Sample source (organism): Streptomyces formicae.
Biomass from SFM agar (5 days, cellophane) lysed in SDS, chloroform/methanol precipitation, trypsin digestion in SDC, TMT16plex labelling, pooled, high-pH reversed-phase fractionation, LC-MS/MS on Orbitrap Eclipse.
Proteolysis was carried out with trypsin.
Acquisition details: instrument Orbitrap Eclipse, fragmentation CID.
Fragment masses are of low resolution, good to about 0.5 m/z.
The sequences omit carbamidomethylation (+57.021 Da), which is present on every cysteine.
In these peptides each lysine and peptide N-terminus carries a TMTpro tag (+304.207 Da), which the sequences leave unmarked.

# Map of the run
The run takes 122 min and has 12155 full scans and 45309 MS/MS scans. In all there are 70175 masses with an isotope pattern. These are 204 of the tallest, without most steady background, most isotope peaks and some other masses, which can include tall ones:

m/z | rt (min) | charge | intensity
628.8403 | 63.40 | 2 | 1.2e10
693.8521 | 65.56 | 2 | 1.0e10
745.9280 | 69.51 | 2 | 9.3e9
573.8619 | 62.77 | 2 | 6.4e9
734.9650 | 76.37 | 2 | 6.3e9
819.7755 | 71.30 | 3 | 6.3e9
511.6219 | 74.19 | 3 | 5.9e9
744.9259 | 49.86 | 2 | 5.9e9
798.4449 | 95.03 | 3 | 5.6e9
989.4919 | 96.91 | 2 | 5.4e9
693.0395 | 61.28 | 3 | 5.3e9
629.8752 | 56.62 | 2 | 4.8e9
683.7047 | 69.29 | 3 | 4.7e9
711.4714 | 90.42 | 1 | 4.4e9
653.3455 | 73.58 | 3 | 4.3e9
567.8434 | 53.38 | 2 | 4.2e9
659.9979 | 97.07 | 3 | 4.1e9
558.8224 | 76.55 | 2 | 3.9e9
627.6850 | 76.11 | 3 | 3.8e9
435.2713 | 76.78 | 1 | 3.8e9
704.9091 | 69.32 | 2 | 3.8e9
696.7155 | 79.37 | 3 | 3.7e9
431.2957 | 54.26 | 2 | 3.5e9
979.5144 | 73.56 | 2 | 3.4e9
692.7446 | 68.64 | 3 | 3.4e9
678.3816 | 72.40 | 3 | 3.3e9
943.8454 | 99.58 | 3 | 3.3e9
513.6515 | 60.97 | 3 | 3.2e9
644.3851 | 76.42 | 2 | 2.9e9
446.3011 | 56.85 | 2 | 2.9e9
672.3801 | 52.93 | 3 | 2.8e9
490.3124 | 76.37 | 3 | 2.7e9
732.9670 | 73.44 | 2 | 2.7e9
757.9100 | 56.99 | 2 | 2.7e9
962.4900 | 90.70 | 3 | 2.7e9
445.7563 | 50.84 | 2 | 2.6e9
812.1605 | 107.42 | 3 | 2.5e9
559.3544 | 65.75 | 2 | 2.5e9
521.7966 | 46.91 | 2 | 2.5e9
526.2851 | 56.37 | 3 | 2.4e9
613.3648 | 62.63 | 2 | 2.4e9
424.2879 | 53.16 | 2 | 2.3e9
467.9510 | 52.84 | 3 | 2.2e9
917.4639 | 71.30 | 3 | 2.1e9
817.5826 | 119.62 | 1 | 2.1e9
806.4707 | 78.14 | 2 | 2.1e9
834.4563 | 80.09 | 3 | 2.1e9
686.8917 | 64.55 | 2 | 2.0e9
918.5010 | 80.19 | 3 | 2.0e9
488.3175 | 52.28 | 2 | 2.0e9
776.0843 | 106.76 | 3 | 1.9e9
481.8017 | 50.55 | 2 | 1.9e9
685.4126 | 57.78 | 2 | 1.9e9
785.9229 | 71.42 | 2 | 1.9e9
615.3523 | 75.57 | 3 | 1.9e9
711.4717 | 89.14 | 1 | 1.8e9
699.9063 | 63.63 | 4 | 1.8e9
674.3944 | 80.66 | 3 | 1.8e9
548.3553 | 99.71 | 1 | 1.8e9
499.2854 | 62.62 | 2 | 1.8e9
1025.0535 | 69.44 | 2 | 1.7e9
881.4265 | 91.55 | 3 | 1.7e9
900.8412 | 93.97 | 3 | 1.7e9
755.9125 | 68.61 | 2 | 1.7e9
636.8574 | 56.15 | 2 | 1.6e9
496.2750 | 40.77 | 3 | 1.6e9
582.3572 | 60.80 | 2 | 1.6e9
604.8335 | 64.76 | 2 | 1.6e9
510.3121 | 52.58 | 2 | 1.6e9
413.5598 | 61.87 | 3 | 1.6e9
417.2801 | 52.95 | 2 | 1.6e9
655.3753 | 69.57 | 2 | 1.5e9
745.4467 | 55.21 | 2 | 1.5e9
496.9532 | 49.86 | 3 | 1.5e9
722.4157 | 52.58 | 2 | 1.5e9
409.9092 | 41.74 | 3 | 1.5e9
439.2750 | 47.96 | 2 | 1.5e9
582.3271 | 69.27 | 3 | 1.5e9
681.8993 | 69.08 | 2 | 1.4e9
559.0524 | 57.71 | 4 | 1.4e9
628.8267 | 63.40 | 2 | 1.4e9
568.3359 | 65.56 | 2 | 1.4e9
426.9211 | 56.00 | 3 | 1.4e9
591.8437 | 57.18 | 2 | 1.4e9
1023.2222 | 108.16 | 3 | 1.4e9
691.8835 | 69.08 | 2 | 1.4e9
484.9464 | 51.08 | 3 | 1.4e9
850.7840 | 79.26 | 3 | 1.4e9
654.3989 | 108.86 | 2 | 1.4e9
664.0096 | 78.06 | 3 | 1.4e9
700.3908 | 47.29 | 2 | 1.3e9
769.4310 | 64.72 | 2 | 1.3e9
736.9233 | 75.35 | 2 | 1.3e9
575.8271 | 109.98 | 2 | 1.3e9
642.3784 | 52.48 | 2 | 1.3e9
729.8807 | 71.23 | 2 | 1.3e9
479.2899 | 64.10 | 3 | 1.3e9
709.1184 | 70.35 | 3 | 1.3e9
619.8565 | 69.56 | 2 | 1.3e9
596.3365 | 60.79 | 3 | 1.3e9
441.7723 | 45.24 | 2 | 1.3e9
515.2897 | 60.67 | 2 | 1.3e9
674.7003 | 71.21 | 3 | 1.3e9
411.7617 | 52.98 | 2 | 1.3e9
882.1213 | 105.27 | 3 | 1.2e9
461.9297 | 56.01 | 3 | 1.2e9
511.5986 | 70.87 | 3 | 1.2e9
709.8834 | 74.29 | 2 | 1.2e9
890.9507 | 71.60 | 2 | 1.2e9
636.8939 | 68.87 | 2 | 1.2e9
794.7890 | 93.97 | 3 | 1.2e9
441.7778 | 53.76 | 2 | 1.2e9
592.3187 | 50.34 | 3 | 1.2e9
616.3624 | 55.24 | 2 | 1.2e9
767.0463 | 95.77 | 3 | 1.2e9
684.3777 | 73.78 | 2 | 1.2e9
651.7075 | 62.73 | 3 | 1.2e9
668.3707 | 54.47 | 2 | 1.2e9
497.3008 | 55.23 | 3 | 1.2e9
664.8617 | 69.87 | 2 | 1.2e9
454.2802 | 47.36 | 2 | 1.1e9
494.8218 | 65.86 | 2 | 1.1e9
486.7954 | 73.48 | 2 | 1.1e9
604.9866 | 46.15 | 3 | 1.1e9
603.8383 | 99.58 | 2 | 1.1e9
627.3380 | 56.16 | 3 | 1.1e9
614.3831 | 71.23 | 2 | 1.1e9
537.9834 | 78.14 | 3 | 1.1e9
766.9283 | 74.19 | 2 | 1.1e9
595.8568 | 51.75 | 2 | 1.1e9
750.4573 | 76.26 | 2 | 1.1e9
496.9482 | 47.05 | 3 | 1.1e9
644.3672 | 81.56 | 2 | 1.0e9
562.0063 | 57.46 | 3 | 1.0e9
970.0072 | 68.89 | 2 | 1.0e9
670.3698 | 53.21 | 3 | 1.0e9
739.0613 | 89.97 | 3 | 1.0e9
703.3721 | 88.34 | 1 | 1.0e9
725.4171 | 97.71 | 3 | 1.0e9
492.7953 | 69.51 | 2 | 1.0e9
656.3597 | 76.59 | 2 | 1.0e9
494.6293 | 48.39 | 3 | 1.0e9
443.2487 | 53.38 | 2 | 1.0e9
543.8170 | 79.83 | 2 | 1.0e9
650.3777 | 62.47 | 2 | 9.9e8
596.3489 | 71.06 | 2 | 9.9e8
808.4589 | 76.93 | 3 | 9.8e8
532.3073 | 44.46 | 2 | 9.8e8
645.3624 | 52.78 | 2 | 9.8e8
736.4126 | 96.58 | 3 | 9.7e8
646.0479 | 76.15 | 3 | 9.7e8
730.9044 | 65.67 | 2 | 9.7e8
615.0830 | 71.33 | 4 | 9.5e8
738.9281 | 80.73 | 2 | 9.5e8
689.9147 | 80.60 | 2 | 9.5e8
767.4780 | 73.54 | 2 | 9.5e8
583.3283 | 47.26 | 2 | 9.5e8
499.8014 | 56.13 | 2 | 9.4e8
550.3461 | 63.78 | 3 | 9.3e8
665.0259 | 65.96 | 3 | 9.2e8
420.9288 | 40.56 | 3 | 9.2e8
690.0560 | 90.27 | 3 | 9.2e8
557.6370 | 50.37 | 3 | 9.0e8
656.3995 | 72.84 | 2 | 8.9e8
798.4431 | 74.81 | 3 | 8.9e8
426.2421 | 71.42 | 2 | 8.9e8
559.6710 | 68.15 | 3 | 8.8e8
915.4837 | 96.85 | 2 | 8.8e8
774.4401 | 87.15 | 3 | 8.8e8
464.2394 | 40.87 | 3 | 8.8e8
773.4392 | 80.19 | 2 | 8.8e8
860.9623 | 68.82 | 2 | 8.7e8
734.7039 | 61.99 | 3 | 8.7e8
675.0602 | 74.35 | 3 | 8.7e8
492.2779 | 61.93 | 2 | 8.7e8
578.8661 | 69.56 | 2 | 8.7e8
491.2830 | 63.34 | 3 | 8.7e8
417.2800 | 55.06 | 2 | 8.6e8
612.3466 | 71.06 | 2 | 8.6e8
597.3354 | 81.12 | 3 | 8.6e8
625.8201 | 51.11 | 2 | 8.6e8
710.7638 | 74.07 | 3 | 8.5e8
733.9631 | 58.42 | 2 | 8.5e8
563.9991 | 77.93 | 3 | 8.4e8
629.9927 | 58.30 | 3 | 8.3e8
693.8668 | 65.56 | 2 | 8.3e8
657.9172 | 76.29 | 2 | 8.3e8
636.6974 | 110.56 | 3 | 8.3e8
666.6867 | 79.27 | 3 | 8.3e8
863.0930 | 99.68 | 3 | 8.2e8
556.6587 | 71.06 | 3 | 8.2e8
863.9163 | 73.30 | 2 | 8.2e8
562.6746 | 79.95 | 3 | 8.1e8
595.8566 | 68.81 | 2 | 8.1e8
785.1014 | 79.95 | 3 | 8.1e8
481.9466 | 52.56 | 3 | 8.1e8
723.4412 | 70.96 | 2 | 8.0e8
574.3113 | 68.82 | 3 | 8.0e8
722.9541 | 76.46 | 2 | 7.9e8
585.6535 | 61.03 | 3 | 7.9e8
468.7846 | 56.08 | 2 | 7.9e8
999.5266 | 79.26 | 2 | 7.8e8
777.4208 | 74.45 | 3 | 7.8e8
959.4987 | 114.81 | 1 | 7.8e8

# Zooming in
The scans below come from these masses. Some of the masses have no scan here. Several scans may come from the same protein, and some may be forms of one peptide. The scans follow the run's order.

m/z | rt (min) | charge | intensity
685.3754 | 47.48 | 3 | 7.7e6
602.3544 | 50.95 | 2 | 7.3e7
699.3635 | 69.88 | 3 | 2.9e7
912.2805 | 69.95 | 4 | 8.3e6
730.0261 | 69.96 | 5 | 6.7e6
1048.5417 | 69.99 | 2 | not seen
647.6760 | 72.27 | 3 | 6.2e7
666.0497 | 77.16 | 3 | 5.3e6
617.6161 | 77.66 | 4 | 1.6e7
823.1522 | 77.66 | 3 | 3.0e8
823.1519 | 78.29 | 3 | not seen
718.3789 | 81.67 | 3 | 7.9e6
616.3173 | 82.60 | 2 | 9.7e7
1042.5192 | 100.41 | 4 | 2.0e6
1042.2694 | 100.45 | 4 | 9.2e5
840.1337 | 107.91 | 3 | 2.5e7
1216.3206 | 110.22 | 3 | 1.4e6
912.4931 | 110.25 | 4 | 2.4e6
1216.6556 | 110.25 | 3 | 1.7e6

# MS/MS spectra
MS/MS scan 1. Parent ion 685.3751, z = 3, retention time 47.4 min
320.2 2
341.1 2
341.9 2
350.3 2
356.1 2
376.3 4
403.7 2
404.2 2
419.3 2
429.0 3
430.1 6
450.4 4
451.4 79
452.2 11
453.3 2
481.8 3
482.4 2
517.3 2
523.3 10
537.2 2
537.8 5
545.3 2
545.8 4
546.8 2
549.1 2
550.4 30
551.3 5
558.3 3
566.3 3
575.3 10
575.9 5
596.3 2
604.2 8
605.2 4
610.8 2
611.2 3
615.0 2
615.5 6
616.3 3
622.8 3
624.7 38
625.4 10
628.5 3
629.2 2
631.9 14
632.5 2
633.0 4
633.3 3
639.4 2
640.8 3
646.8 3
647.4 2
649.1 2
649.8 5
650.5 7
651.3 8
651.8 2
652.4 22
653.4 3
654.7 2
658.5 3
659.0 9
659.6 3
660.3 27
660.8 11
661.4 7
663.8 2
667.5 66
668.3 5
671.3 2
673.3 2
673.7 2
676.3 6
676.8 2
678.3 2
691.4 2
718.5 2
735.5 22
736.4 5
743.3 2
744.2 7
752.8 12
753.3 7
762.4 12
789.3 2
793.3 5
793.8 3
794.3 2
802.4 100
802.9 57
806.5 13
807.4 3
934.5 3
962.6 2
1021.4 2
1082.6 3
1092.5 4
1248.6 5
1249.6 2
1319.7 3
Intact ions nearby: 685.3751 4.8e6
Rank 1: EETAAVWGVRELPHR
Match probability: 0.80
Identified fragments:
| m/z | ion |
|---|---|
| 802.4 | y14-H2O 2+ or y14-NH3 2+ |
| 624.7 | b9 2+ or y10 2+ |
| 660.3 | y11 2+ |
| 735.5 | b4 |
| 806.5 | b5 |
| 575.3 | y9 2+ or b8 2+ |
| 651.3 | y5 |
| 736.4 | b4 isotope |
| 1319.7 | y11 |

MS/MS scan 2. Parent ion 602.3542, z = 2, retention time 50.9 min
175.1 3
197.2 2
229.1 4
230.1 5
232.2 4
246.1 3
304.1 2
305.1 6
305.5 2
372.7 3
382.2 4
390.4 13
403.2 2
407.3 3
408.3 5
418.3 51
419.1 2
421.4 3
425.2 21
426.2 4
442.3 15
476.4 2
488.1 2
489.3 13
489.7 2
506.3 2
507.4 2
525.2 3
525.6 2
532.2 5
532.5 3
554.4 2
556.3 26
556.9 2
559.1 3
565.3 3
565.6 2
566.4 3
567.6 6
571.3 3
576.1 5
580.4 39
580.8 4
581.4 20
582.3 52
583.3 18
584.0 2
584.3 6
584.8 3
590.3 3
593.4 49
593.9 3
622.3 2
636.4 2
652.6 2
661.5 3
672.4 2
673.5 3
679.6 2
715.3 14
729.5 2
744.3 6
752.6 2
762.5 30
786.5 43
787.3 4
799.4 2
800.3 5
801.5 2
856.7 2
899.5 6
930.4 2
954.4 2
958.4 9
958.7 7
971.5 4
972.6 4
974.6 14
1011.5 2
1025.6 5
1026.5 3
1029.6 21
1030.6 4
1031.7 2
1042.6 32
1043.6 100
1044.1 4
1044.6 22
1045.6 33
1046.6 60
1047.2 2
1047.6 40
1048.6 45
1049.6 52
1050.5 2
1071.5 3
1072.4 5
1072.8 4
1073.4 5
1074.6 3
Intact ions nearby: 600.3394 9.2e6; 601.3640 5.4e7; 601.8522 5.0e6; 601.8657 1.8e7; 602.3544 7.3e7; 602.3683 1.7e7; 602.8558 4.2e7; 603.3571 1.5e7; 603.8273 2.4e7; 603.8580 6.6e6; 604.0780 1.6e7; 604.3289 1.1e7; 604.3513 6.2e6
Rank 1: LADGTPVAR
Match probability: 0.95
Identified fragments:
| m/z | ion |
|---|---|
| 418.3 | b1 |
| 593.4 | p-H2O 2+ |
| 786.5 | y8 |
| 762.5 | b5 |
| 1029.6 | b8 |
| 425.2 | y4-NH3 |
| 442.3 | y4 |
| 715.3 | y7 |
| 390.4 | a1 |
| 489.3 | b2 |
| 958.4 | b7 |
| 744.3 | b5-H2O |
| 787.3 | y8 isotope |
| 229.1 | y2-NH3 |
| 426.2 | y4-NH3 isotope |
| 1030.6 | b8 isotope |
| 175.1 | y1 |
| 525.2 | y5-H2O |
| 246.1 | y2 |
| 661.5 | b4 |

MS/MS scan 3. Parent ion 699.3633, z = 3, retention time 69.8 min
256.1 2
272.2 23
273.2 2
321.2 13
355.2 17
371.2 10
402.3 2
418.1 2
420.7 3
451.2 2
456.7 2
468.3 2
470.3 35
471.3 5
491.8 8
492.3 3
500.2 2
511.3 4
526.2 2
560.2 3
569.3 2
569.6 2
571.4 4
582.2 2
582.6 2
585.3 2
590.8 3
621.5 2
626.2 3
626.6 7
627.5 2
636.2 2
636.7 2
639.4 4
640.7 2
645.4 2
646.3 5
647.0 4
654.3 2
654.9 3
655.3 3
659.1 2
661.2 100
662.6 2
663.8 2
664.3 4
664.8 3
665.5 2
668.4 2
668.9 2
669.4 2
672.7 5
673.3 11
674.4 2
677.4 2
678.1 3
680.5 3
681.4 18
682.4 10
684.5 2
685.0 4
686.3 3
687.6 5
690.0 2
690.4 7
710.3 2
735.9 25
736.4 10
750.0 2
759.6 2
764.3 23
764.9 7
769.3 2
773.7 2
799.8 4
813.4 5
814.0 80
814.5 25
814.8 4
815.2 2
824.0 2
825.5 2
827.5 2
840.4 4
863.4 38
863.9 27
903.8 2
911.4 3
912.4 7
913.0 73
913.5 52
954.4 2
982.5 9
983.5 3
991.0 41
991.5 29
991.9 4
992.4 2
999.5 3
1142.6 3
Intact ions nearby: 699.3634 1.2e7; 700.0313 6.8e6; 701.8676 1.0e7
Rank 1: TTDFAAACEQAGVVVRP
Match probability: 0.90
Identified fragments:
| m/z | ion |
|---|---|
| 814.0 | b13 2+ |
| 913.0 | b15 2+ |
| 991.0 | b16 2+ |
| 863.4 | b14 2+ |
| 470.3 | y4 |
| 735.9 | b11 2+ |
| 764.3 | b12 2+ |
| 272.2 | y2 |
| 371.2 | y3 |
| 982.5 | b7 |
| 491.8 | b7 2+ |
| 471.3 | y4 isotope |
| 664.3 | y13 2+ |
| 840.4 | b5 |
| 1142.6 | b8 |
| 983.5 | b7 isotope |
| 825.5 | y8 |

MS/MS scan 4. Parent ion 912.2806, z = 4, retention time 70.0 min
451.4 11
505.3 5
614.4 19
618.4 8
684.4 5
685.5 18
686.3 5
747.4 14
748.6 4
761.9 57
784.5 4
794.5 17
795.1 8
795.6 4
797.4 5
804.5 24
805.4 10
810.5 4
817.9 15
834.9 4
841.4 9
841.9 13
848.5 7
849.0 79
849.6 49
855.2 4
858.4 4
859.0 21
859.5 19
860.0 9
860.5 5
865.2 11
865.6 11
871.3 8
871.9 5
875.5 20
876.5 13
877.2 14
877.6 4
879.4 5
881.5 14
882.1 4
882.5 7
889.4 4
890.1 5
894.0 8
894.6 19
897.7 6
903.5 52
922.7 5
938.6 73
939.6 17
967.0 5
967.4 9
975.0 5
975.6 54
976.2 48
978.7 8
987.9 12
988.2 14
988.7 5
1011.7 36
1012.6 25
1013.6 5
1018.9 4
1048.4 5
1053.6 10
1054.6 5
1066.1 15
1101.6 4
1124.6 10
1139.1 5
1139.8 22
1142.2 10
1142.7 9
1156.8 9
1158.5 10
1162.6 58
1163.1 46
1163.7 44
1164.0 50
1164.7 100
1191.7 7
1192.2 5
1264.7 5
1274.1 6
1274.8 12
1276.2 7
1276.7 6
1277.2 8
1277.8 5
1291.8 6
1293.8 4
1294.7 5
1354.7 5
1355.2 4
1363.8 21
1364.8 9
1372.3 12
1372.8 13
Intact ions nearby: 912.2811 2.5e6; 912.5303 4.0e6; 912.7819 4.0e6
Rank 1: AELEGVPTYKPGKPAAADGPVAYK
Match probability: 0.99
Identified fragments:
| m/z | ion |
|---|---|
| 849.0 | b10 2+ |
| 938.6 | y6 |
| 761.9 | b13 3+ |
| 975.6 | y14 2+ |
| 903.5 | b6 |
| 1011.7 | b22 3+ |
| 804.5 | b5 |
| 1363.8 | y11 |
| 875.5 | a6 |
| 614.4 | y2 |
| 685.5 | y3 |
| 939.6 | y6 isotope |
| 881.5 | y5 |
| 988.2 | b21 3+ |
| 747.4 | b4 |
| 1372.8 | y18 2+ |
| 451.4 | y1 |
| 1124.6 | y8 |
| 805.4 | b5 isotope |
| 1053.6 | y7 |
| 1142.2 | b13 2+ |
| 1364.8 | y11 isotope |
| 618.4 | b3 |
| 505.3 | b2 |
| 686.3 | y3 isotope |
| 1264.7 | b9 |
| 1054.6 | y7 isotope |
| 784.5 | y4 |
| 748.6 | b4 isotope |
| 1101.6 | b8 |

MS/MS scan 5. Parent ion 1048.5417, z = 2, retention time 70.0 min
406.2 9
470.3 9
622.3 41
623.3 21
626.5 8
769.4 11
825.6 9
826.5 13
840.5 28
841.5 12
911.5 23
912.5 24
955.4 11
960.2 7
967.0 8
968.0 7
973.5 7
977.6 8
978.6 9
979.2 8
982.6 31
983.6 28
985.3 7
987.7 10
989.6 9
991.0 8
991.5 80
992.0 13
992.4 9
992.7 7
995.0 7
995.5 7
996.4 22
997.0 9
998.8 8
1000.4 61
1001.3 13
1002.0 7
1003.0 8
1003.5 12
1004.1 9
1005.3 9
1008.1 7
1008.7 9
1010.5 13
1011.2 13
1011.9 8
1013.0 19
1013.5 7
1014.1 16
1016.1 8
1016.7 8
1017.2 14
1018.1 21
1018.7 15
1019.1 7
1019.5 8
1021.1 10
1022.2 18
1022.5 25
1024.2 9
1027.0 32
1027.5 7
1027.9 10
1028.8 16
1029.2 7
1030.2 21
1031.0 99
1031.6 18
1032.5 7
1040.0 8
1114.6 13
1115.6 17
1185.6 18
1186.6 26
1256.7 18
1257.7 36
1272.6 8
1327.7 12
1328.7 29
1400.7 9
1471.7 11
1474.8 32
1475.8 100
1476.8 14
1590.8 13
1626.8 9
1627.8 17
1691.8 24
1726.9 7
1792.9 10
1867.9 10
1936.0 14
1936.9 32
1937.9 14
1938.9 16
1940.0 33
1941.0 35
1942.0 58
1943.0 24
Same neutral mass as scan 3, at another charge and at about the same time. The peaks in common include scan 3's b5, b7, b16 2+, y4 and y8.
Rank 1: TTDFAAACEQAGVVVRP
Match probability: 0.90
Identified fragments:
| m/z | ion |
|---|---|
| 622.3 | b3 |
| 1474.8 | y14 |
| 982.6 | b7 |
| 840.5 | b5 |
| 911.5 | b6 |
| 623.3 | b3 isotope |
| 1185.6 | y11 |
| 1256.7 | y12 |
| 1114.6 | y10 |
| 841.5 | b5 isotope |
| 1327.7 | y13 |
| 769.4 | b4 |
| 470.3 | y4 |
| 825.6 | y8 |
| 1626.8 | b13 |
| 406.2 | b1 |
| 626.5 | y6 |
| 991.0 | b16 2+ |

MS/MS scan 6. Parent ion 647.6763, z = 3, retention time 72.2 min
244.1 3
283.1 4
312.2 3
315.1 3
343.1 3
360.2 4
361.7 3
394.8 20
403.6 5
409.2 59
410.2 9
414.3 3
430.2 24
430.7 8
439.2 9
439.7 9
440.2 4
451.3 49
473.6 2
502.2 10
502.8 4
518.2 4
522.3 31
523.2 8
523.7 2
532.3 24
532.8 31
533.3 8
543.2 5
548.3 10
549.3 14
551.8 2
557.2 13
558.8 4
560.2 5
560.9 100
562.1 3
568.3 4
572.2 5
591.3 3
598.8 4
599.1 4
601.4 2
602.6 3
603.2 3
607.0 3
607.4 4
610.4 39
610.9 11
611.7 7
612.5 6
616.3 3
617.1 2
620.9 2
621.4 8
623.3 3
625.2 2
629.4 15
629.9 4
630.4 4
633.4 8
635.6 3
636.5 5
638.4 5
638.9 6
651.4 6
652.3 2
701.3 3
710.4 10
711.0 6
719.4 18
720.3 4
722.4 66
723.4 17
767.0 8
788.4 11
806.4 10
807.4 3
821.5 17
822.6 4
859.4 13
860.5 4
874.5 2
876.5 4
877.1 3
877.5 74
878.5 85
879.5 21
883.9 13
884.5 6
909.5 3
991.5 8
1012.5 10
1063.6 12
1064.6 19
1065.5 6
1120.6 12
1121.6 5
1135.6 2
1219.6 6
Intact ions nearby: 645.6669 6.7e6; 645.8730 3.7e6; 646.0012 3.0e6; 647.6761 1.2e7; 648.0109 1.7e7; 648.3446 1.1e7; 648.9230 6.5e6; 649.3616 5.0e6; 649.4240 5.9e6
Rank 1: DEVASAWGVAELPHR
Match probability: 0.99
Identified fragments:
| m/z | ion |
|---|---|
| 560.9 | b8 2+ |
| 878.5 | y8 |
| 877.5 | b6 |
| 722.4 | y6 |
| 409.2 | y3 |
| 610.4 | b9 2+ |
| 522.3 | y4 |
| 532.8 | y9 2+ or b7 2+ |
| 879.5 | y8 isotope |
| 1064.6 | y9 |
| 719.4 | b4 |
| 821.5 | y7 |
| 723.4 | y6 isotope |
| 549.3 | b2 |
| 883.9 | b14 2+ |
| 859.4 | b6-H2O |
| 1120.6 | b8 |
| 1063.6 | b7 |
| 788.4 | b5-H2O |
| 710.4 | b11 2+ |
| 806.4 | b5 |
| 439.7 | y8 2+ |
| 410.2 | y3 isotope |
| 523.2 | y4 isotope |
| 651.4 | y5 |
| 1065.5 | y9 isotope |
| 1219.6 | b9 |
| 1121.6 | b8 isotope |
| 822.6 | y7 isotope |
| 568.3 | y10 2+ |
| 720.3 | b4 isotope |
| 312.2 | y2 |
| 807.4 | b5 isotope |
| 652.3 | y5 isotope |
| 1135.6 | y10 |

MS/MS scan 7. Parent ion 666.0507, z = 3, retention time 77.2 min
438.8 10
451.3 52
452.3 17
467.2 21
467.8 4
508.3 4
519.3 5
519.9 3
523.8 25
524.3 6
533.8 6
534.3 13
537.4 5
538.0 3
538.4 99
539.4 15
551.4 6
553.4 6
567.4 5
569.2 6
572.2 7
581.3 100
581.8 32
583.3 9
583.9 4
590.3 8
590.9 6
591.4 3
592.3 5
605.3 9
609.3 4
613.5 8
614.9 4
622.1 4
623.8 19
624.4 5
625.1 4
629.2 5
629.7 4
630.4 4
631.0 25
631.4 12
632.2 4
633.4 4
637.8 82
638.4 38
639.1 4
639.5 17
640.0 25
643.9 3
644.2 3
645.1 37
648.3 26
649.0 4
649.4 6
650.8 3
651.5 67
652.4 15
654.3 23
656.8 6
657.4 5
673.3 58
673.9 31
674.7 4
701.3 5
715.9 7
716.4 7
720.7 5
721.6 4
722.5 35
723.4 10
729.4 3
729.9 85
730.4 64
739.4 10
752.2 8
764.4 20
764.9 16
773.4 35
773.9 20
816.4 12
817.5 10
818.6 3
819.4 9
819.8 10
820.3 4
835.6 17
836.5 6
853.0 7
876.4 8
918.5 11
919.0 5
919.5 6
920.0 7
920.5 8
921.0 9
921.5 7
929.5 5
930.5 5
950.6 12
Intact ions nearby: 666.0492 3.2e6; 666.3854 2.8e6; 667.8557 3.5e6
Rank 1: FTGEHGLDLALSK
Match probability: 0.99
Identified fragments:
| m/z | ion |
|---|---|
| 581.3 | b8 2+ |
| 538.4 | y2 |
| 729.9 | b11 2+ |
| 637.8 | b9 2+ |
| 651.5 | y3 |
| 673.3 | b10 2+ |
| 451.3 | y1 |
| 722.5 | y4 |
| 523.8 | b7 2+ |
| 835.6 | y5 |
| 539.4 | y2 isotope |
| 652.4 | y3 isotope |
| 950.6 | y6 |
| 438.8 | b5 2+ |
| 723.4 | y4 isotope |
| 739.4 | b4 |
| 876.4 | b5 |
| 553.4 | b2 |
| 836.5 | y5 isotope |

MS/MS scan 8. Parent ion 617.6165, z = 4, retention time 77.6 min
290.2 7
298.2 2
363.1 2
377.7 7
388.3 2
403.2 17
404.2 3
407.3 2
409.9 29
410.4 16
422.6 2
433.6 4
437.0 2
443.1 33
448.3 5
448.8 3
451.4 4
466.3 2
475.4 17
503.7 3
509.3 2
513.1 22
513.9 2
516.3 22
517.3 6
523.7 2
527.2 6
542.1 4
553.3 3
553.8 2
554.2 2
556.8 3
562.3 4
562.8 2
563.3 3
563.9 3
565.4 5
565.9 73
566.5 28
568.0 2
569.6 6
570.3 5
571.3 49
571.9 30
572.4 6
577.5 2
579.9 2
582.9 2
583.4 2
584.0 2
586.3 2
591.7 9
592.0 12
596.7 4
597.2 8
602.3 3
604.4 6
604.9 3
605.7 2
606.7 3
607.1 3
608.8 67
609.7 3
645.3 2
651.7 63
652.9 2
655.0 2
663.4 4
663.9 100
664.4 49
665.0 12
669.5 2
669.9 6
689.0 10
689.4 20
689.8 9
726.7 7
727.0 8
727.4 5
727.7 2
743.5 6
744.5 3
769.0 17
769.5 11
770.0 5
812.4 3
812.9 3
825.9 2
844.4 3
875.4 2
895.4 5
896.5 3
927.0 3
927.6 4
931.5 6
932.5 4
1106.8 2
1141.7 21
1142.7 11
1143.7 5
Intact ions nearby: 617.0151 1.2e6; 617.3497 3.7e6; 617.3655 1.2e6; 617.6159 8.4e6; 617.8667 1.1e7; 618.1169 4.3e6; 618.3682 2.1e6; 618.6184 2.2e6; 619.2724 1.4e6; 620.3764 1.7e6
Rank 1: TYEKPVPISTQVLLDR
Match probability: 0.99
Identified fragments:
| m/z | ion |
|---|---|
| 663.9 | b6 2+ |
| 565.9 | b4 2+ |
| 571.3 | y10 2+ |
| 516.3 | y4 |
| 1141.7 | y10 |
| 769.0 | b8 2+ |
| 403.2 | y3 |
| 1142.7 | y10 isotope |
| 290.2 | y2 |
| 931.5 | y8 |
| 517.3 | y4 isotope |
| 743.5 | y6 |
| 932.5 | y8 isotope |
| 404.2 | y3 isotope |
| 744.5 | y6 isotope |
| 844.4 | y7 |
| 669.5 | y12 2+ |

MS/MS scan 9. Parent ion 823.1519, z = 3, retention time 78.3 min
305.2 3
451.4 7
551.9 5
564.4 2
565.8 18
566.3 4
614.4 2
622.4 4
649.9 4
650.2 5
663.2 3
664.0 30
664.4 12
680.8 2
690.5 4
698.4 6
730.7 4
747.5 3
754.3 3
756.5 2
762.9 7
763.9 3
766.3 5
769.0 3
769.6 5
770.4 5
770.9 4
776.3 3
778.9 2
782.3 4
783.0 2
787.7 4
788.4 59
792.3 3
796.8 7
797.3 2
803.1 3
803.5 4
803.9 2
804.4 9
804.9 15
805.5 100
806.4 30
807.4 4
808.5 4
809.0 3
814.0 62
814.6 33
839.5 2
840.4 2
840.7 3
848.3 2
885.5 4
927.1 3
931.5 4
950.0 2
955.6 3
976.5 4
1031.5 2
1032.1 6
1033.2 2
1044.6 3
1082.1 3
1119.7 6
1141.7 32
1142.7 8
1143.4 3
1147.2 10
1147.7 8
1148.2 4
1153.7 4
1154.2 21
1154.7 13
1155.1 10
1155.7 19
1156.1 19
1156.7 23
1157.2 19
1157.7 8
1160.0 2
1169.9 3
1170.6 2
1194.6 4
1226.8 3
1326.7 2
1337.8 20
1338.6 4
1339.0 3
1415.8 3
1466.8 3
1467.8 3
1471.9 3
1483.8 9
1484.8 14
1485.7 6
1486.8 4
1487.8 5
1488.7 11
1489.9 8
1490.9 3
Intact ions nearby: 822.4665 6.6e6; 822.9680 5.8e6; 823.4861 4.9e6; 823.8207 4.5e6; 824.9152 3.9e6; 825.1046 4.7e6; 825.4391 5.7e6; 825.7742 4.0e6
The same neutral mass as scan 8, in a different charge state. Shared peaks include scan 8's b4 2+, b6 2+, b8 2+, y8 and y10.
Rank 1: TYEKPVPISTQVLLDR
Match probability: 0.90
Identified fragments:
| m/z | ion |
|---|---|
| 1141.7 | y10 |
| 664.0 | b6 2+ |
| 1337.8 | y12 |
| 565.8 | b4 2+ |
| 1147.2 | b15 2+ |
| 1142.7 | y10 isotope |
| 698.4 | b3 |
| 885.5 | y13 2+ |
| 931.5 | y8 |
| 1338.6 | y12 isotope |
| 927.1 | b11 2+ |
| 769.0 | b8 2+ |
| 1044.6 | y9 |
| 1326.7 | b6 |

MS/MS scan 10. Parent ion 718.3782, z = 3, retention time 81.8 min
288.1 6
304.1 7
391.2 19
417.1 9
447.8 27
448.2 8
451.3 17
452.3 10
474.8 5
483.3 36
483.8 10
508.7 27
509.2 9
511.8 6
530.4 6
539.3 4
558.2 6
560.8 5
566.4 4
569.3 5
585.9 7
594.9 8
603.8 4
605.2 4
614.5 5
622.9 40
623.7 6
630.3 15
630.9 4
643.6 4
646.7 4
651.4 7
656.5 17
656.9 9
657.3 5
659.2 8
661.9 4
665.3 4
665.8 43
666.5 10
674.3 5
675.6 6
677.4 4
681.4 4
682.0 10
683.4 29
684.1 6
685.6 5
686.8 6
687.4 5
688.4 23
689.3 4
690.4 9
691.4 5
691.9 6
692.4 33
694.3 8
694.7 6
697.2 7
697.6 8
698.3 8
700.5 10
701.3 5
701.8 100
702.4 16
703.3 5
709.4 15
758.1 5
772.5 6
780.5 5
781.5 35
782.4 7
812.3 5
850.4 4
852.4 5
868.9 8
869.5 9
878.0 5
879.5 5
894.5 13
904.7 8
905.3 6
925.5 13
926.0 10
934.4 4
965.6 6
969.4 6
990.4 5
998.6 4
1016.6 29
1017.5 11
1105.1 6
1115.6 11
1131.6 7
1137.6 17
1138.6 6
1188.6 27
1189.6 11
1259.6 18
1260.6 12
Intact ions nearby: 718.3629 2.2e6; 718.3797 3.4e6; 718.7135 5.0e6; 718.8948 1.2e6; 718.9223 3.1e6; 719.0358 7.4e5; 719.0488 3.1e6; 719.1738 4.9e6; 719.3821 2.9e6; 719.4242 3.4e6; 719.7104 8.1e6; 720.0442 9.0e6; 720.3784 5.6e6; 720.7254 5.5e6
Rank 1: FSNQIAGDPM[+15.9949]IELIER
Match probability: 0.90
Alternatives: FSNQIAGDPM[+15.9949]IELLER, 0.05
The I/L forms fit the peaks equally well.
Identified fragments (top candidate):
| m/z | ion |
|---|---|
| 483.3 | b6 2+ |
| 781.5 | b4 |
| 1016.6 | y8 |
| 447.8 | b5 2+ |
| 1188.6 | y10 |
| 508.7 | y8 2+ |
| 1259.6 | y11 |
| 1137.6 | b8 |
| 630.3 | y11 2+ |
| 925.5 | b14 2+ |
| 894.5 | b5 |
| 1260.6 | y11 isotope |
| 1017.5 | y8 isotope |
| 1189.6 | y10 isotope |
| 868.9 | b13 2+ |
| 594.9 | y10 2+ |
| 782.4 | b4 isotope |
| 1131.6 | y9 |
| 304.1 | y2 |
| 965.6 | b6 |
| 1138.6 | b8 isotope |
| 772.5 | y6 |
| 686.8 | y12 2+ |
| 530.4 | y4 |
| 569.3 | b8 2+ |
| 566.4 | y9 2+ |
| 539.3 | b2 |
| 998.6 | y8-H2O |

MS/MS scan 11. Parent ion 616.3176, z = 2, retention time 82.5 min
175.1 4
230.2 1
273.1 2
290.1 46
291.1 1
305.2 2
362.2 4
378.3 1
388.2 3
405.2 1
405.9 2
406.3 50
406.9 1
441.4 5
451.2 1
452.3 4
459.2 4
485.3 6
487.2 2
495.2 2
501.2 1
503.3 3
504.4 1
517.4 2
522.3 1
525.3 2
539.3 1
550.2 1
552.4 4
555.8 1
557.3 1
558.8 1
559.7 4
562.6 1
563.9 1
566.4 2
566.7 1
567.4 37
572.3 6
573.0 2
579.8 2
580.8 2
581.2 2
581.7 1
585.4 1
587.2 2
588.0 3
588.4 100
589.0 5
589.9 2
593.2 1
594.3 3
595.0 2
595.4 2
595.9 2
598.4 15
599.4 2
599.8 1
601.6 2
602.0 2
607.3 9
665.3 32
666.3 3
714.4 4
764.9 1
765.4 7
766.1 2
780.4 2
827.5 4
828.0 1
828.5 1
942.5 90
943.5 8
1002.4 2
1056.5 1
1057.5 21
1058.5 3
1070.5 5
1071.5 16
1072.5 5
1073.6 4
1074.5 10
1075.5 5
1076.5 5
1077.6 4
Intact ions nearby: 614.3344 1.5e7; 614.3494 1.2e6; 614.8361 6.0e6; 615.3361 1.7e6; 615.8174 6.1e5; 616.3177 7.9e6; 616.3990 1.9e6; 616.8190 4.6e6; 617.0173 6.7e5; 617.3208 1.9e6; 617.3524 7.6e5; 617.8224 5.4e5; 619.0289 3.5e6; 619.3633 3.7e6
Rank 1: FDFLDDR
Match probability: 0.99
Identified fragments:
| m/z | ion |
|---|---|
| 942.5 | b5 |
| 290.1 | y2 |
| 567.4 | b2 |
| 665.3 | y5 |
| 1057.5 | b6 |
| 607.3 | p-H2O 2+ |
| 943.5 | b5 isotope |
| 452.3 | b1 |
| 827.5 | b4 |
| 175.1 | y1 |
| 714.4 | b3 |
| 388.2 | y3-NH3 |
| 1058.5 | b6 isotope |
| 666.3 | y5 isotope |
| 780.4 | y6 |

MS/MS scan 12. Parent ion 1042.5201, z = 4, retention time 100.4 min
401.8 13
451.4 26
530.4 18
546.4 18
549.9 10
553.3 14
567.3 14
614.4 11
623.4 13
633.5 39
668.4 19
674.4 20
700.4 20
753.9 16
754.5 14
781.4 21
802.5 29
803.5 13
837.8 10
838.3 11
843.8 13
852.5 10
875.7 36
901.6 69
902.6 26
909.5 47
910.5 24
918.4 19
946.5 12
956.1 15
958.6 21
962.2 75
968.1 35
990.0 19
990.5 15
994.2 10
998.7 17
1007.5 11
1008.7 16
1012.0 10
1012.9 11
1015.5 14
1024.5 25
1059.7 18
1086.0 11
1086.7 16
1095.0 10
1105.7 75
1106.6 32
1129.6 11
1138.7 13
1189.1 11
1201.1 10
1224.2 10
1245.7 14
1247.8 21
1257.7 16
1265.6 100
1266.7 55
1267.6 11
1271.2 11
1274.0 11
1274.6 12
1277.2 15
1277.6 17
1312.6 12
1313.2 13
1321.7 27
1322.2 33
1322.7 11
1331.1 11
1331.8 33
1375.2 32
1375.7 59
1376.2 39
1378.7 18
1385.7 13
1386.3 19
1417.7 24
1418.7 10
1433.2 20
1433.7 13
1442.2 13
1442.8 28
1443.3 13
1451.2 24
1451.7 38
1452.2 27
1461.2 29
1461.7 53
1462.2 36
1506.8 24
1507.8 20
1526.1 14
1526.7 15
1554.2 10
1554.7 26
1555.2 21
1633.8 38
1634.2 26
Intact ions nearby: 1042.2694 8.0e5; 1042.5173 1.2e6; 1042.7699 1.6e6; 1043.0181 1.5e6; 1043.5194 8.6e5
Rank 1: GALQQVGTGEGDPFESYFSGNTIQICPVGALTSAAYR via the M+1 peak
Match probability: 0.90
Alternatives: GALQQVGTGEGDPFESYFSGN[+0.9840]TIQICPVGALTSAAYR, 0.05
Deamidation and a 13C precursor both add about 1 Da.
Identified fragments (top candidate):
| m/z | ion |
|---|---|
| 1265.6 | y12 |
| 1105.7 | y11 |
| 901.6 | b6 |
| 1266.7 | y12 isotope |
| 1461.7 | y27 2+ |
| 909.5 | y9 |
| 633.5 | y12 2+ |
| 1633.8 | y31 2+ |
| 1451.7 | b25 2+ |
| 1106.6 | y11 isotope |
| 1375.2 | y25 2+ |
| 802.5 | b5 |
| 902.6 | b6 isotope |
| 910.5 | y9 isotope |
| 1417.7 | b12 |
| 1506.8 | y14 |
| 781.4 | y7 |
| 958.6 | b7 |
| 1507.8 | y14 isotope |
| 674.4 | b4 |
| 1433.2 | y26 2+ |
| 668.4 | y6 |
| 990.0 | y19 2+ |
| 1378.7 | y13 |
| 546.4 | b3 |
| 1059.7 | b8 |
| 1008.7 | y10 |
| 753.9 | y14 2+ |
| 1245.7 | b10 |
| 567.3 | y5 |
| 803.5 | b5 isotope |
| 946.5 | y18 2+ |
| 1189.1 | y22 2+ |
| 1554.2 | y29 2+ |
| 852.5 | y8 |
| 1418.7 | b12 isotope |

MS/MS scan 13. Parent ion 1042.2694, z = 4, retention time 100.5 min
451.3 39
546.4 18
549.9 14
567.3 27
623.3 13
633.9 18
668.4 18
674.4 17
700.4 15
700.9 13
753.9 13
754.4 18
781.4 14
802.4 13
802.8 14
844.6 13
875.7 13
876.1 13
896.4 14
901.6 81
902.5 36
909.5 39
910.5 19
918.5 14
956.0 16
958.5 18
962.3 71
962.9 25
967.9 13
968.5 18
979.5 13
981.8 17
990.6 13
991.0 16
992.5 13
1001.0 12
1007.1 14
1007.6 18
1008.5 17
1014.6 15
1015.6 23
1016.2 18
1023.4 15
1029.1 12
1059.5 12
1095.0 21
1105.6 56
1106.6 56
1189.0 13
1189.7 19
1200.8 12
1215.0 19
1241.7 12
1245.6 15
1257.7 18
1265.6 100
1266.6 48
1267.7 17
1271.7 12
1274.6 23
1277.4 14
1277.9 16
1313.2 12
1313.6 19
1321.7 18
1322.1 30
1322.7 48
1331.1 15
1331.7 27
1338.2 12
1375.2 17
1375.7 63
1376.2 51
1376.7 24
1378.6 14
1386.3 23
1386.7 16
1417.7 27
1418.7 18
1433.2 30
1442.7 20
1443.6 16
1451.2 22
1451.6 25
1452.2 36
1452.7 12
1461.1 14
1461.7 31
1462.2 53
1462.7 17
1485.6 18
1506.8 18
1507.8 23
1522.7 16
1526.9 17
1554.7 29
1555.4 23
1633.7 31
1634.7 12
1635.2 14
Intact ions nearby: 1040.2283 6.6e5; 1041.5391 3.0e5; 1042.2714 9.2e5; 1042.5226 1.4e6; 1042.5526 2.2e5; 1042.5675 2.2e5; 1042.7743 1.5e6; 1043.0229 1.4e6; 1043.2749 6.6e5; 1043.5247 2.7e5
Rank 1: GALQQVGTGEGDPFESYFSGNTIQICPVGALTSAAYR
Match probability: 0.99
Identified fragments:
| m/z | ion |
|---|---|
| 1265.6 | y12 |
| 901.6 | b6 |
| 1105.6 | y11 |
| 1266.6 | y12 isotope |
| 909.5 | y9 |
| 451.3 | b6 2+ |
| 902.5 | b6 isotope |
| 1633.7 | y31 2+ |
| 1461.7 | y27 2+ |
| 1433.2 | y26 2+ |
| 567.3 | y5 |
| 1417.7 | b12 |
| 1451.2 | b25 2+ |
| 910.5 | y9 isotope |
| 546.4 | b3 |
| 668.4 | y6 |
| 958.5 | b7 |
| 1418.7 | b12 isotope |
| 1506.8 | y14 |
| 674.4 | b4 |
| 1008.5 | y10 |
| 1375.2 | y25 2+ |
| 1245.6 | b10 |
| 781.4 | y7 |
| 1378.6 | y13 |
| 753.9 | y14 2+ |
| 802.4 | b5 |
| 1059.5 | b8 |

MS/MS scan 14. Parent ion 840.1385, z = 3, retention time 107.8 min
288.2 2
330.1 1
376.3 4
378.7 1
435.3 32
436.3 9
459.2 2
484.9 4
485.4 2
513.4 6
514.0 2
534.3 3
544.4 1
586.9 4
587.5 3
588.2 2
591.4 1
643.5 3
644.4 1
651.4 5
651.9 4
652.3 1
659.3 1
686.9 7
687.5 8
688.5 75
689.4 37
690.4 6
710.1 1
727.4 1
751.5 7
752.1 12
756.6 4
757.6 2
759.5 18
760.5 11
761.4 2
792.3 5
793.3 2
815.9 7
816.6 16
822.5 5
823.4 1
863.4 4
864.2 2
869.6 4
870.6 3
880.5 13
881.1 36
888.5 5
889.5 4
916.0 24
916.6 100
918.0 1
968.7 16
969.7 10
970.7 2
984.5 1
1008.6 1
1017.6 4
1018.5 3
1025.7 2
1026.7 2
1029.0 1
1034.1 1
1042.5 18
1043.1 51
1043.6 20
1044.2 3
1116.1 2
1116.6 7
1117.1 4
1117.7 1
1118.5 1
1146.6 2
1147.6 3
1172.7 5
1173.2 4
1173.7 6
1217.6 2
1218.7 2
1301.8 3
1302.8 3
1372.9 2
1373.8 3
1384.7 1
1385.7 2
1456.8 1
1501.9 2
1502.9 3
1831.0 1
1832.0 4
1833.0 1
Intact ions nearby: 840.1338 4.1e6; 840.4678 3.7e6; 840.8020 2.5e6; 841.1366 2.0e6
Rank 1: APAVLLVGFEAEEEAPGVFLR
Match probability: 0.90
Identified fragments:
| m/z | ion |
|---|---|
| 688.5 | y6 |
| 1043.1 | b18 2+ |
| 689.4 | y6 isotope |
| 435.3 | y3 |
| 916.0 | b15 2+ |
| 759.5 | y7 |
| 968.7 | b7 |
| 880.5 | b14 2+ |
| 760.5 | y7 isotope |
| 969.7 | b7 isotope |
| 436.3 | y3 isotope |
| 686.9 | b11 2+ |
| 751.5 | b12 2+ |
| 651.4 | b10 2+ |
| 888.5 | y8 |
| 869.6 | b6 |
| 756.6 | b5 |
| 376.3 | b1 |
| 1017.6 | y9 |
| 643.5 | b4 |
| 1301.8 | b10 |
| 1018.5 | y9 isotope |
| 534.3 | y4 |
| 870.6 | b6 isotope |
| 757.6 | b5 isotope |
| 1116.1 | b19 2+ |
| 1372.9 | b11 |
| 1501.9 | b12 |
| 1831.0 | b15 |
| 644.4 | b4 isotope |

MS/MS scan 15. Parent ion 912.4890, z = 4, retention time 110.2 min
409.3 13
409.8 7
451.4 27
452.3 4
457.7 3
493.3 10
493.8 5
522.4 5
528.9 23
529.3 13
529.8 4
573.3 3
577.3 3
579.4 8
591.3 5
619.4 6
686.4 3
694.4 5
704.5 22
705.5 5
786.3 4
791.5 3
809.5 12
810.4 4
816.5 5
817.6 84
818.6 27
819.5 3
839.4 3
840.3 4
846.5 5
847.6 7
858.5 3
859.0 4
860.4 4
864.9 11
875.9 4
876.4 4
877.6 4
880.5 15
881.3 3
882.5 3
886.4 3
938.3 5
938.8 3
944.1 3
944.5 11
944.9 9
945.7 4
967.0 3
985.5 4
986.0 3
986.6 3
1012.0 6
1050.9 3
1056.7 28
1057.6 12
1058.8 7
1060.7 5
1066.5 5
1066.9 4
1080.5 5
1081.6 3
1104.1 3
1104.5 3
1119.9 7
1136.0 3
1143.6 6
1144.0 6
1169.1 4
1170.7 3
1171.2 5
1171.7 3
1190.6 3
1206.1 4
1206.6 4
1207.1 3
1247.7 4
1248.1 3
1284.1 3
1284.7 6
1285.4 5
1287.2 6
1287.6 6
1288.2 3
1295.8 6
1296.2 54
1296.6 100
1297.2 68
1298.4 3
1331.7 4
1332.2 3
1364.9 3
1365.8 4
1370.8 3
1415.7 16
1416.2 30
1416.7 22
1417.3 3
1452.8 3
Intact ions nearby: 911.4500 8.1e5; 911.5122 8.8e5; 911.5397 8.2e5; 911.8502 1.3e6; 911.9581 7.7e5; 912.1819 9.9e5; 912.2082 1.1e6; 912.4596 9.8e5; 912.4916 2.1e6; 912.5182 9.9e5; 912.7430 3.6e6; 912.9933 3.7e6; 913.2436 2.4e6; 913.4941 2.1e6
Rank 1: AGGTLLPAAPGTETEWLDALAAGVSLADDGAK
Match probability: 0.99
Identified fragments:
| m/z | ion |
|---|---|
| 1296.6 | y23 2+ |
| 817.6 | b6 |
| 1416.2 | y26 2+ |
| 1056.7 | b9 |
| 451.4 | y1 |
| 818.6 | b6 isotope |
| 528.9 | b9 2+ |
| 704.5 | b5 |
| 880.5 | y6 |
| 409.3 | b6 2+ |
| 809.5 | y5 |
| 1057.6 | b9 isotope |
| 493.3 | b8 2+ |
| 579.4 | y3 |
| 694.4 | y4 |
| 705.5 | b5 isotope |
| 591.3 | b4 |
| 1080.5 | y8 |
| 522.4 | y2 |
| 452.3 | y1 isotope |
| 1331.7 | y24 2+ |
| 810.4 | y5 isotope |
| 1247.7 | y22 2+ |
| 686.4 | b5-H2O |
| 791.5 | y5-H2O |
| 1104.1 | y19 2+ |
| 1081.6 | y8 isotope |

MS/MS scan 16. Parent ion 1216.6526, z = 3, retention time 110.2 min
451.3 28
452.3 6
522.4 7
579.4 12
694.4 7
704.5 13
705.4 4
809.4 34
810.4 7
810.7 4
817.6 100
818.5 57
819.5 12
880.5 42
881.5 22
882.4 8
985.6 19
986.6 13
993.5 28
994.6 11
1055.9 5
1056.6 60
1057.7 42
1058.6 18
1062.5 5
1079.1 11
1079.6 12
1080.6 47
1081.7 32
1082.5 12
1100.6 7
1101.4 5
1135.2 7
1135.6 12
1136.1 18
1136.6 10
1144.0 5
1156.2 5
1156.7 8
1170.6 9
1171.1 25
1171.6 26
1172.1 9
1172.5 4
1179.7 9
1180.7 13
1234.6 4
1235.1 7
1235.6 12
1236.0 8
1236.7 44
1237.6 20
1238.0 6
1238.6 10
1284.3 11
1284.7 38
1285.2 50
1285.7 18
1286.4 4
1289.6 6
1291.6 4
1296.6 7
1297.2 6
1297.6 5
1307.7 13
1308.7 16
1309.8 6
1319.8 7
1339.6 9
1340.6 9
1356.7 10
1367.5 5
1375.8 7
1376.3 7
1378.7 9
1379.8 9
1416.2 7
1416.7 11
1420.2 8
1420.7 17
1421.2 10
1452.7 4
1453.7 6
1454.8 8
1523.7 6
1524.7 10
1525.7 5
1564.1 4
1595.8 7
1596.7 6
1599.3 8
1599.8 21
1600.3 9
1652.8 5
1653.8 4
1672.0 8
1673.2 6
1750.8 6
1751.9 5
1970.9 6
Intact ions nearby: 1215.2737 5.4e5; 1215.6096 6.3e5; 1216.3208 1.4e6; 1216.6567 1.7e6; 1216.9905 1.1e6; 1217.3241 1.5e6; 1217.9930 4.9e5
Rank 1: AGGTLLPAAPGTETEWLDALAAGVSLADDGAK via the M+1 peak
Match probability: 0.99
Identified fragments:
| m/z | ion |
|---|---|
| 817.6 | b6 |
| 1056.6 | b9 |
| 818.5 | b6 isotope |
| 1080.6 | y8 |
| 1236.7 | y10 |
| 1057.7 | b9 isotope |
| 880.5 | y6 |
| 809.4 | y5 |
| 1081.7 | y8 isotope |
| 451.3 | y1 |
| 993.5 | y7 |
| 1171.1 | b21 2+ |
| 881.5 | y6 isotope |
| 1237.6 | y10 isotope |
| 985.6 | b8 |
| 704.5 | b5 |
| 986.6 | b8 isotope |
| 1307.7 | y11 |
| 579.4 | y3 |
| 1284.3 | b24 2+ |
| 994.6 | y7 isotope |
| 1378.7 | y12 |
| 1379.8 | y12 isotope |
| 1179.7 | y9 |
| 810.4 | y5 isotope |
| 694.4 | y4 |
| 1135.2 | b20 2+ |
| 522.4 | y2 |
| 452.3 | y1 isotope |
| 1062.5 | y8-H2O |
| 705.4 | b5 isotope |
| 1234.6 | b23 2+ |

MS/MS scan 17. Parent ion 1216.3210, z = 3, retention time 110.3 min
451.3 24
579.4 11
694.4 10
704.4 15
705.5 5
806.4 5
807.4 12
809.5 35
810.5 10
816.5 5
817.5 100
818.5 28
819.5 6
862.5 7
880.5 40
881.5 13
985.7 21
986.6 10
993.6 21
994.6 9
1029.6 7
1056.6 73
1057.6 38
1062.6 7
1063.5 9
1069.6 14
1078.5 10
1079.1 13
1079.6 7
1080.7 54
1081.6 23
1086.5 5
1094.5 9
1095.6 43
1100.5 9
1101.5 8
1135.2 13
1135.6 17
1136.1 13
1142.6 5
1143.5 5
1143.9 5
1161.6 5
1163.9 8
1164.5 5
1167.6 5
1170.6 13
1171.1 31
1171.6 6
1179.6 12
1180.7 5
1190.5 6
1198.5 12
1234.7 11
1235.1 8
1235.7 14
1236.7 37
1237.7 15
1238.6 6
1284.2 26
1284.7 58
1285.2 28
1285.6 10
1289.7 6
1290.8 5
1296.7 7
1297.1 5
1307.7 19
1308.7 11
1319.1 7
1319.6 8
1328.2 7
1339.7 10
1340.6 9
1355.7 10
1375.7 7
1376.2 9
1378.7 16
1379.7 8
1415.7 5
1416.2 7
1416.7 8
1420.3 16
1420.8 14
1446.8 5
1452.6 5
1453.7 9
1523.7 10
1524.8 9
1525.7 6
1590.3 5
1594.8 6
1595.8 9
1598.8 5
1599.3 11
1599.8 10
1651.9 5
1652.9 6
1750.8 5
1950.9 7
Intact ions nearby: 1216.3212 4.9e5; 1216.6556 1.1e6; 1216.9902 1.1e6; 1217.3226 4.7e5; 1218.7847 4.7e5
The same neutral mass as scan 15, at another charge and at about the same time. The peaks in common include scan 15's y1, y3, y4, y5, y6, y8, y23 2+ and y26 2+.
Rank 1: AGGTLLPAAPGTETEWLDALAAGVSLADDGAK
Match probability: 0.90
Identified fragments:
| m/z | ion |
|---|---|
| 817.5 | b6 |
| 1056.6 | b9 |
| 1080.7 | y8 |
| 1095.6 | y19-H2O 2+ or y19-NH3 2+ |
| 880.5 | y6 |
| 1057.6 | b9 isotope |
| 1236.7 | y10 |
| 809.5 | y5 |
| 818.5 | b6 isotope |
| 1284.2 | b24 2+ |
| 451.3 | y1 |
| 1081.6 | y8 isotope |
| 993.6 | y7 |
| 985.7 | b8 or b17 2+ |
| 1307.7 | y11 |
| 1378.7 | y12 |
| 704.4 | b5 |
| 1237.7 | y10 isotope |
| 1069.6 | b19-H2O 2+ |
| 1135.2 | b20 2+ |
| 1170.6 | b21 2+ |
| 881.5 | y6 isotope |
| 1179.6 | y9 |
| 1308.7 | y11 isotope |
| 1234.7 | b23 2+ |
| 579.4 | y3 |
| 694.4 | y4 |
| 1078.5 | b19 2+ |
| 810.5 | y5 isotope |
| 1063.5 | y8-NH3 |
| 994.6 | y7 isotope |
| 1379.7 | y12 isotope |
| 1296.7 | y23 2+ |
| 1416.2 | y26 2+ |
| 1062.6 | y8-H2O |
| 862.5 | y6-H2O |
| 1289.7 | y11-H2O |
| 1652.9 | b15-H2O |
| 1180.7 | y9 isotope |
| 705.5 | b5 isotope |

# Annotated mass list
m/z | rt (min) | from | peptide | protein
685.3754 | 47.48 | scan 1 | EETAAVWGVRELPHR (uncertain) | a variant or close relative of NADH-quinone oxidoreductase (A0A291QDF5), if the peptide is right
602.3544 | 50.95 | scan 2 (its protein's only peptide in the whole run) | LADGTPVAR | Putative transcriptional regulator of N-Acetylglucosamine utilization, GntR family (A0A291Q2G1) (rests on one peptide)
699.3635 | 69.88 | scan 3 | TTDFAAACEQAGVVVRP | pat
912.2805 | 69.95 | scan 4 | AELEGVPTYKPGKPAAADGPVAYK | pat
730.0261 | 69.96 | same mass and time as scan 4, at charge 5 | AELEGVPTYKPGKPAAADGPVAYK | pat
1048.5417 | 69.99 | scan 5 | TTDFAAACEQAGVVVRP | pat
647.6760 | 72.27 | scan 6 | DEVASAWGVAELPHR | NADH-quinone oxidoreductase (A0A291QDF5)
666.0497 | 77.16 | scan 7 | FTGEHGLDLALSK | Htaa domain-containing protein (A0A291Q726)
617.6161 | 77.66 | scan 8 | TYEKPVPISTQVLLDR | NADH-quinone oxidoreductase (A0A291QDF5)
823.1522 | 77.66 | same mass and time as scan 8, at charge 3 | TYEKPVPISTQVLLDR | NADH-quinone oxidoreductase (A0A291QDF5)
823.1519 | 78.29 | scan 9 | TYEKPVPISTQVLLDR | NADH-quinone oxidoreductase (A0A291QDF5)
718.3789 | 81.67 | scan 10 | FSNQIAGDPM[+15.9949]IELIER | NADH-quinone oxidoreductase (A0A291QDF5)
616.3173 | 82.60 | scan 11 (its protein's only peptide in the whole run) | FDFLDDR | Putative integral membrane protein (A0A291QDV3) (rests on one peptide)
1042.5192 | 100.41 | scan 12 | GALQQVGTGEGDPFESYFSGNTIQICPVGALTSAAYR via the M+1 peak | NADH-quinone oxidoreductase (A0A291QDF5)
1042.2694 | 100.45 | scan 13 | GALQQVGTGEGDPFESYFSGNTIQICPVGALTSAAYR | NADH-quinone oxidoreductase (A0A291QDF5)
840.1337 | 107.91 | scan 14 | APAVLLVGFEAEEEAPGVFLR | NADH-quinone oxidoreductase (A0A291QDF5)
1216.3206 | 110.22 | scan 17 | AGGTLLPAAPGTETEWLDALAAGVSLADDGAK | NADH-quinone oxidoreductase (A0A291QDF5)
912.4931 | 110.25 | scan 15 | AGGTLLPAAPGTETEWLDALAAGVSLADDGAK | NADH-quinone oxidoreductase (A0A291QDF5)
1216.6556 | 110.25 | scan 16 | AGGTLLPAAPGTETEWLDALAAGVSLADDGAK via the M+1 peak | NADH-quinone oxidoreductase (A0A291QDF5)

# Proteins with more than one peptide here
- Scans 3, 4 and 5: 2 peptides of Aromatic amino acid aminotransferase (pat, A0A291QBL9). These scans cover residues 10-33 and 313-329 of its 359 residues.
- Scans 6, 8, 9, 10, 12, 13, 14, 15, 16 and 17: 6 peptides of NADH-quinone oxidoreductase (KY5_4713, A0A291QDF5). These scans cover residues 152-167, 179-231, 401-421, 447-478 and 552-566 of its 837 residues. Scan 1 may belong here too.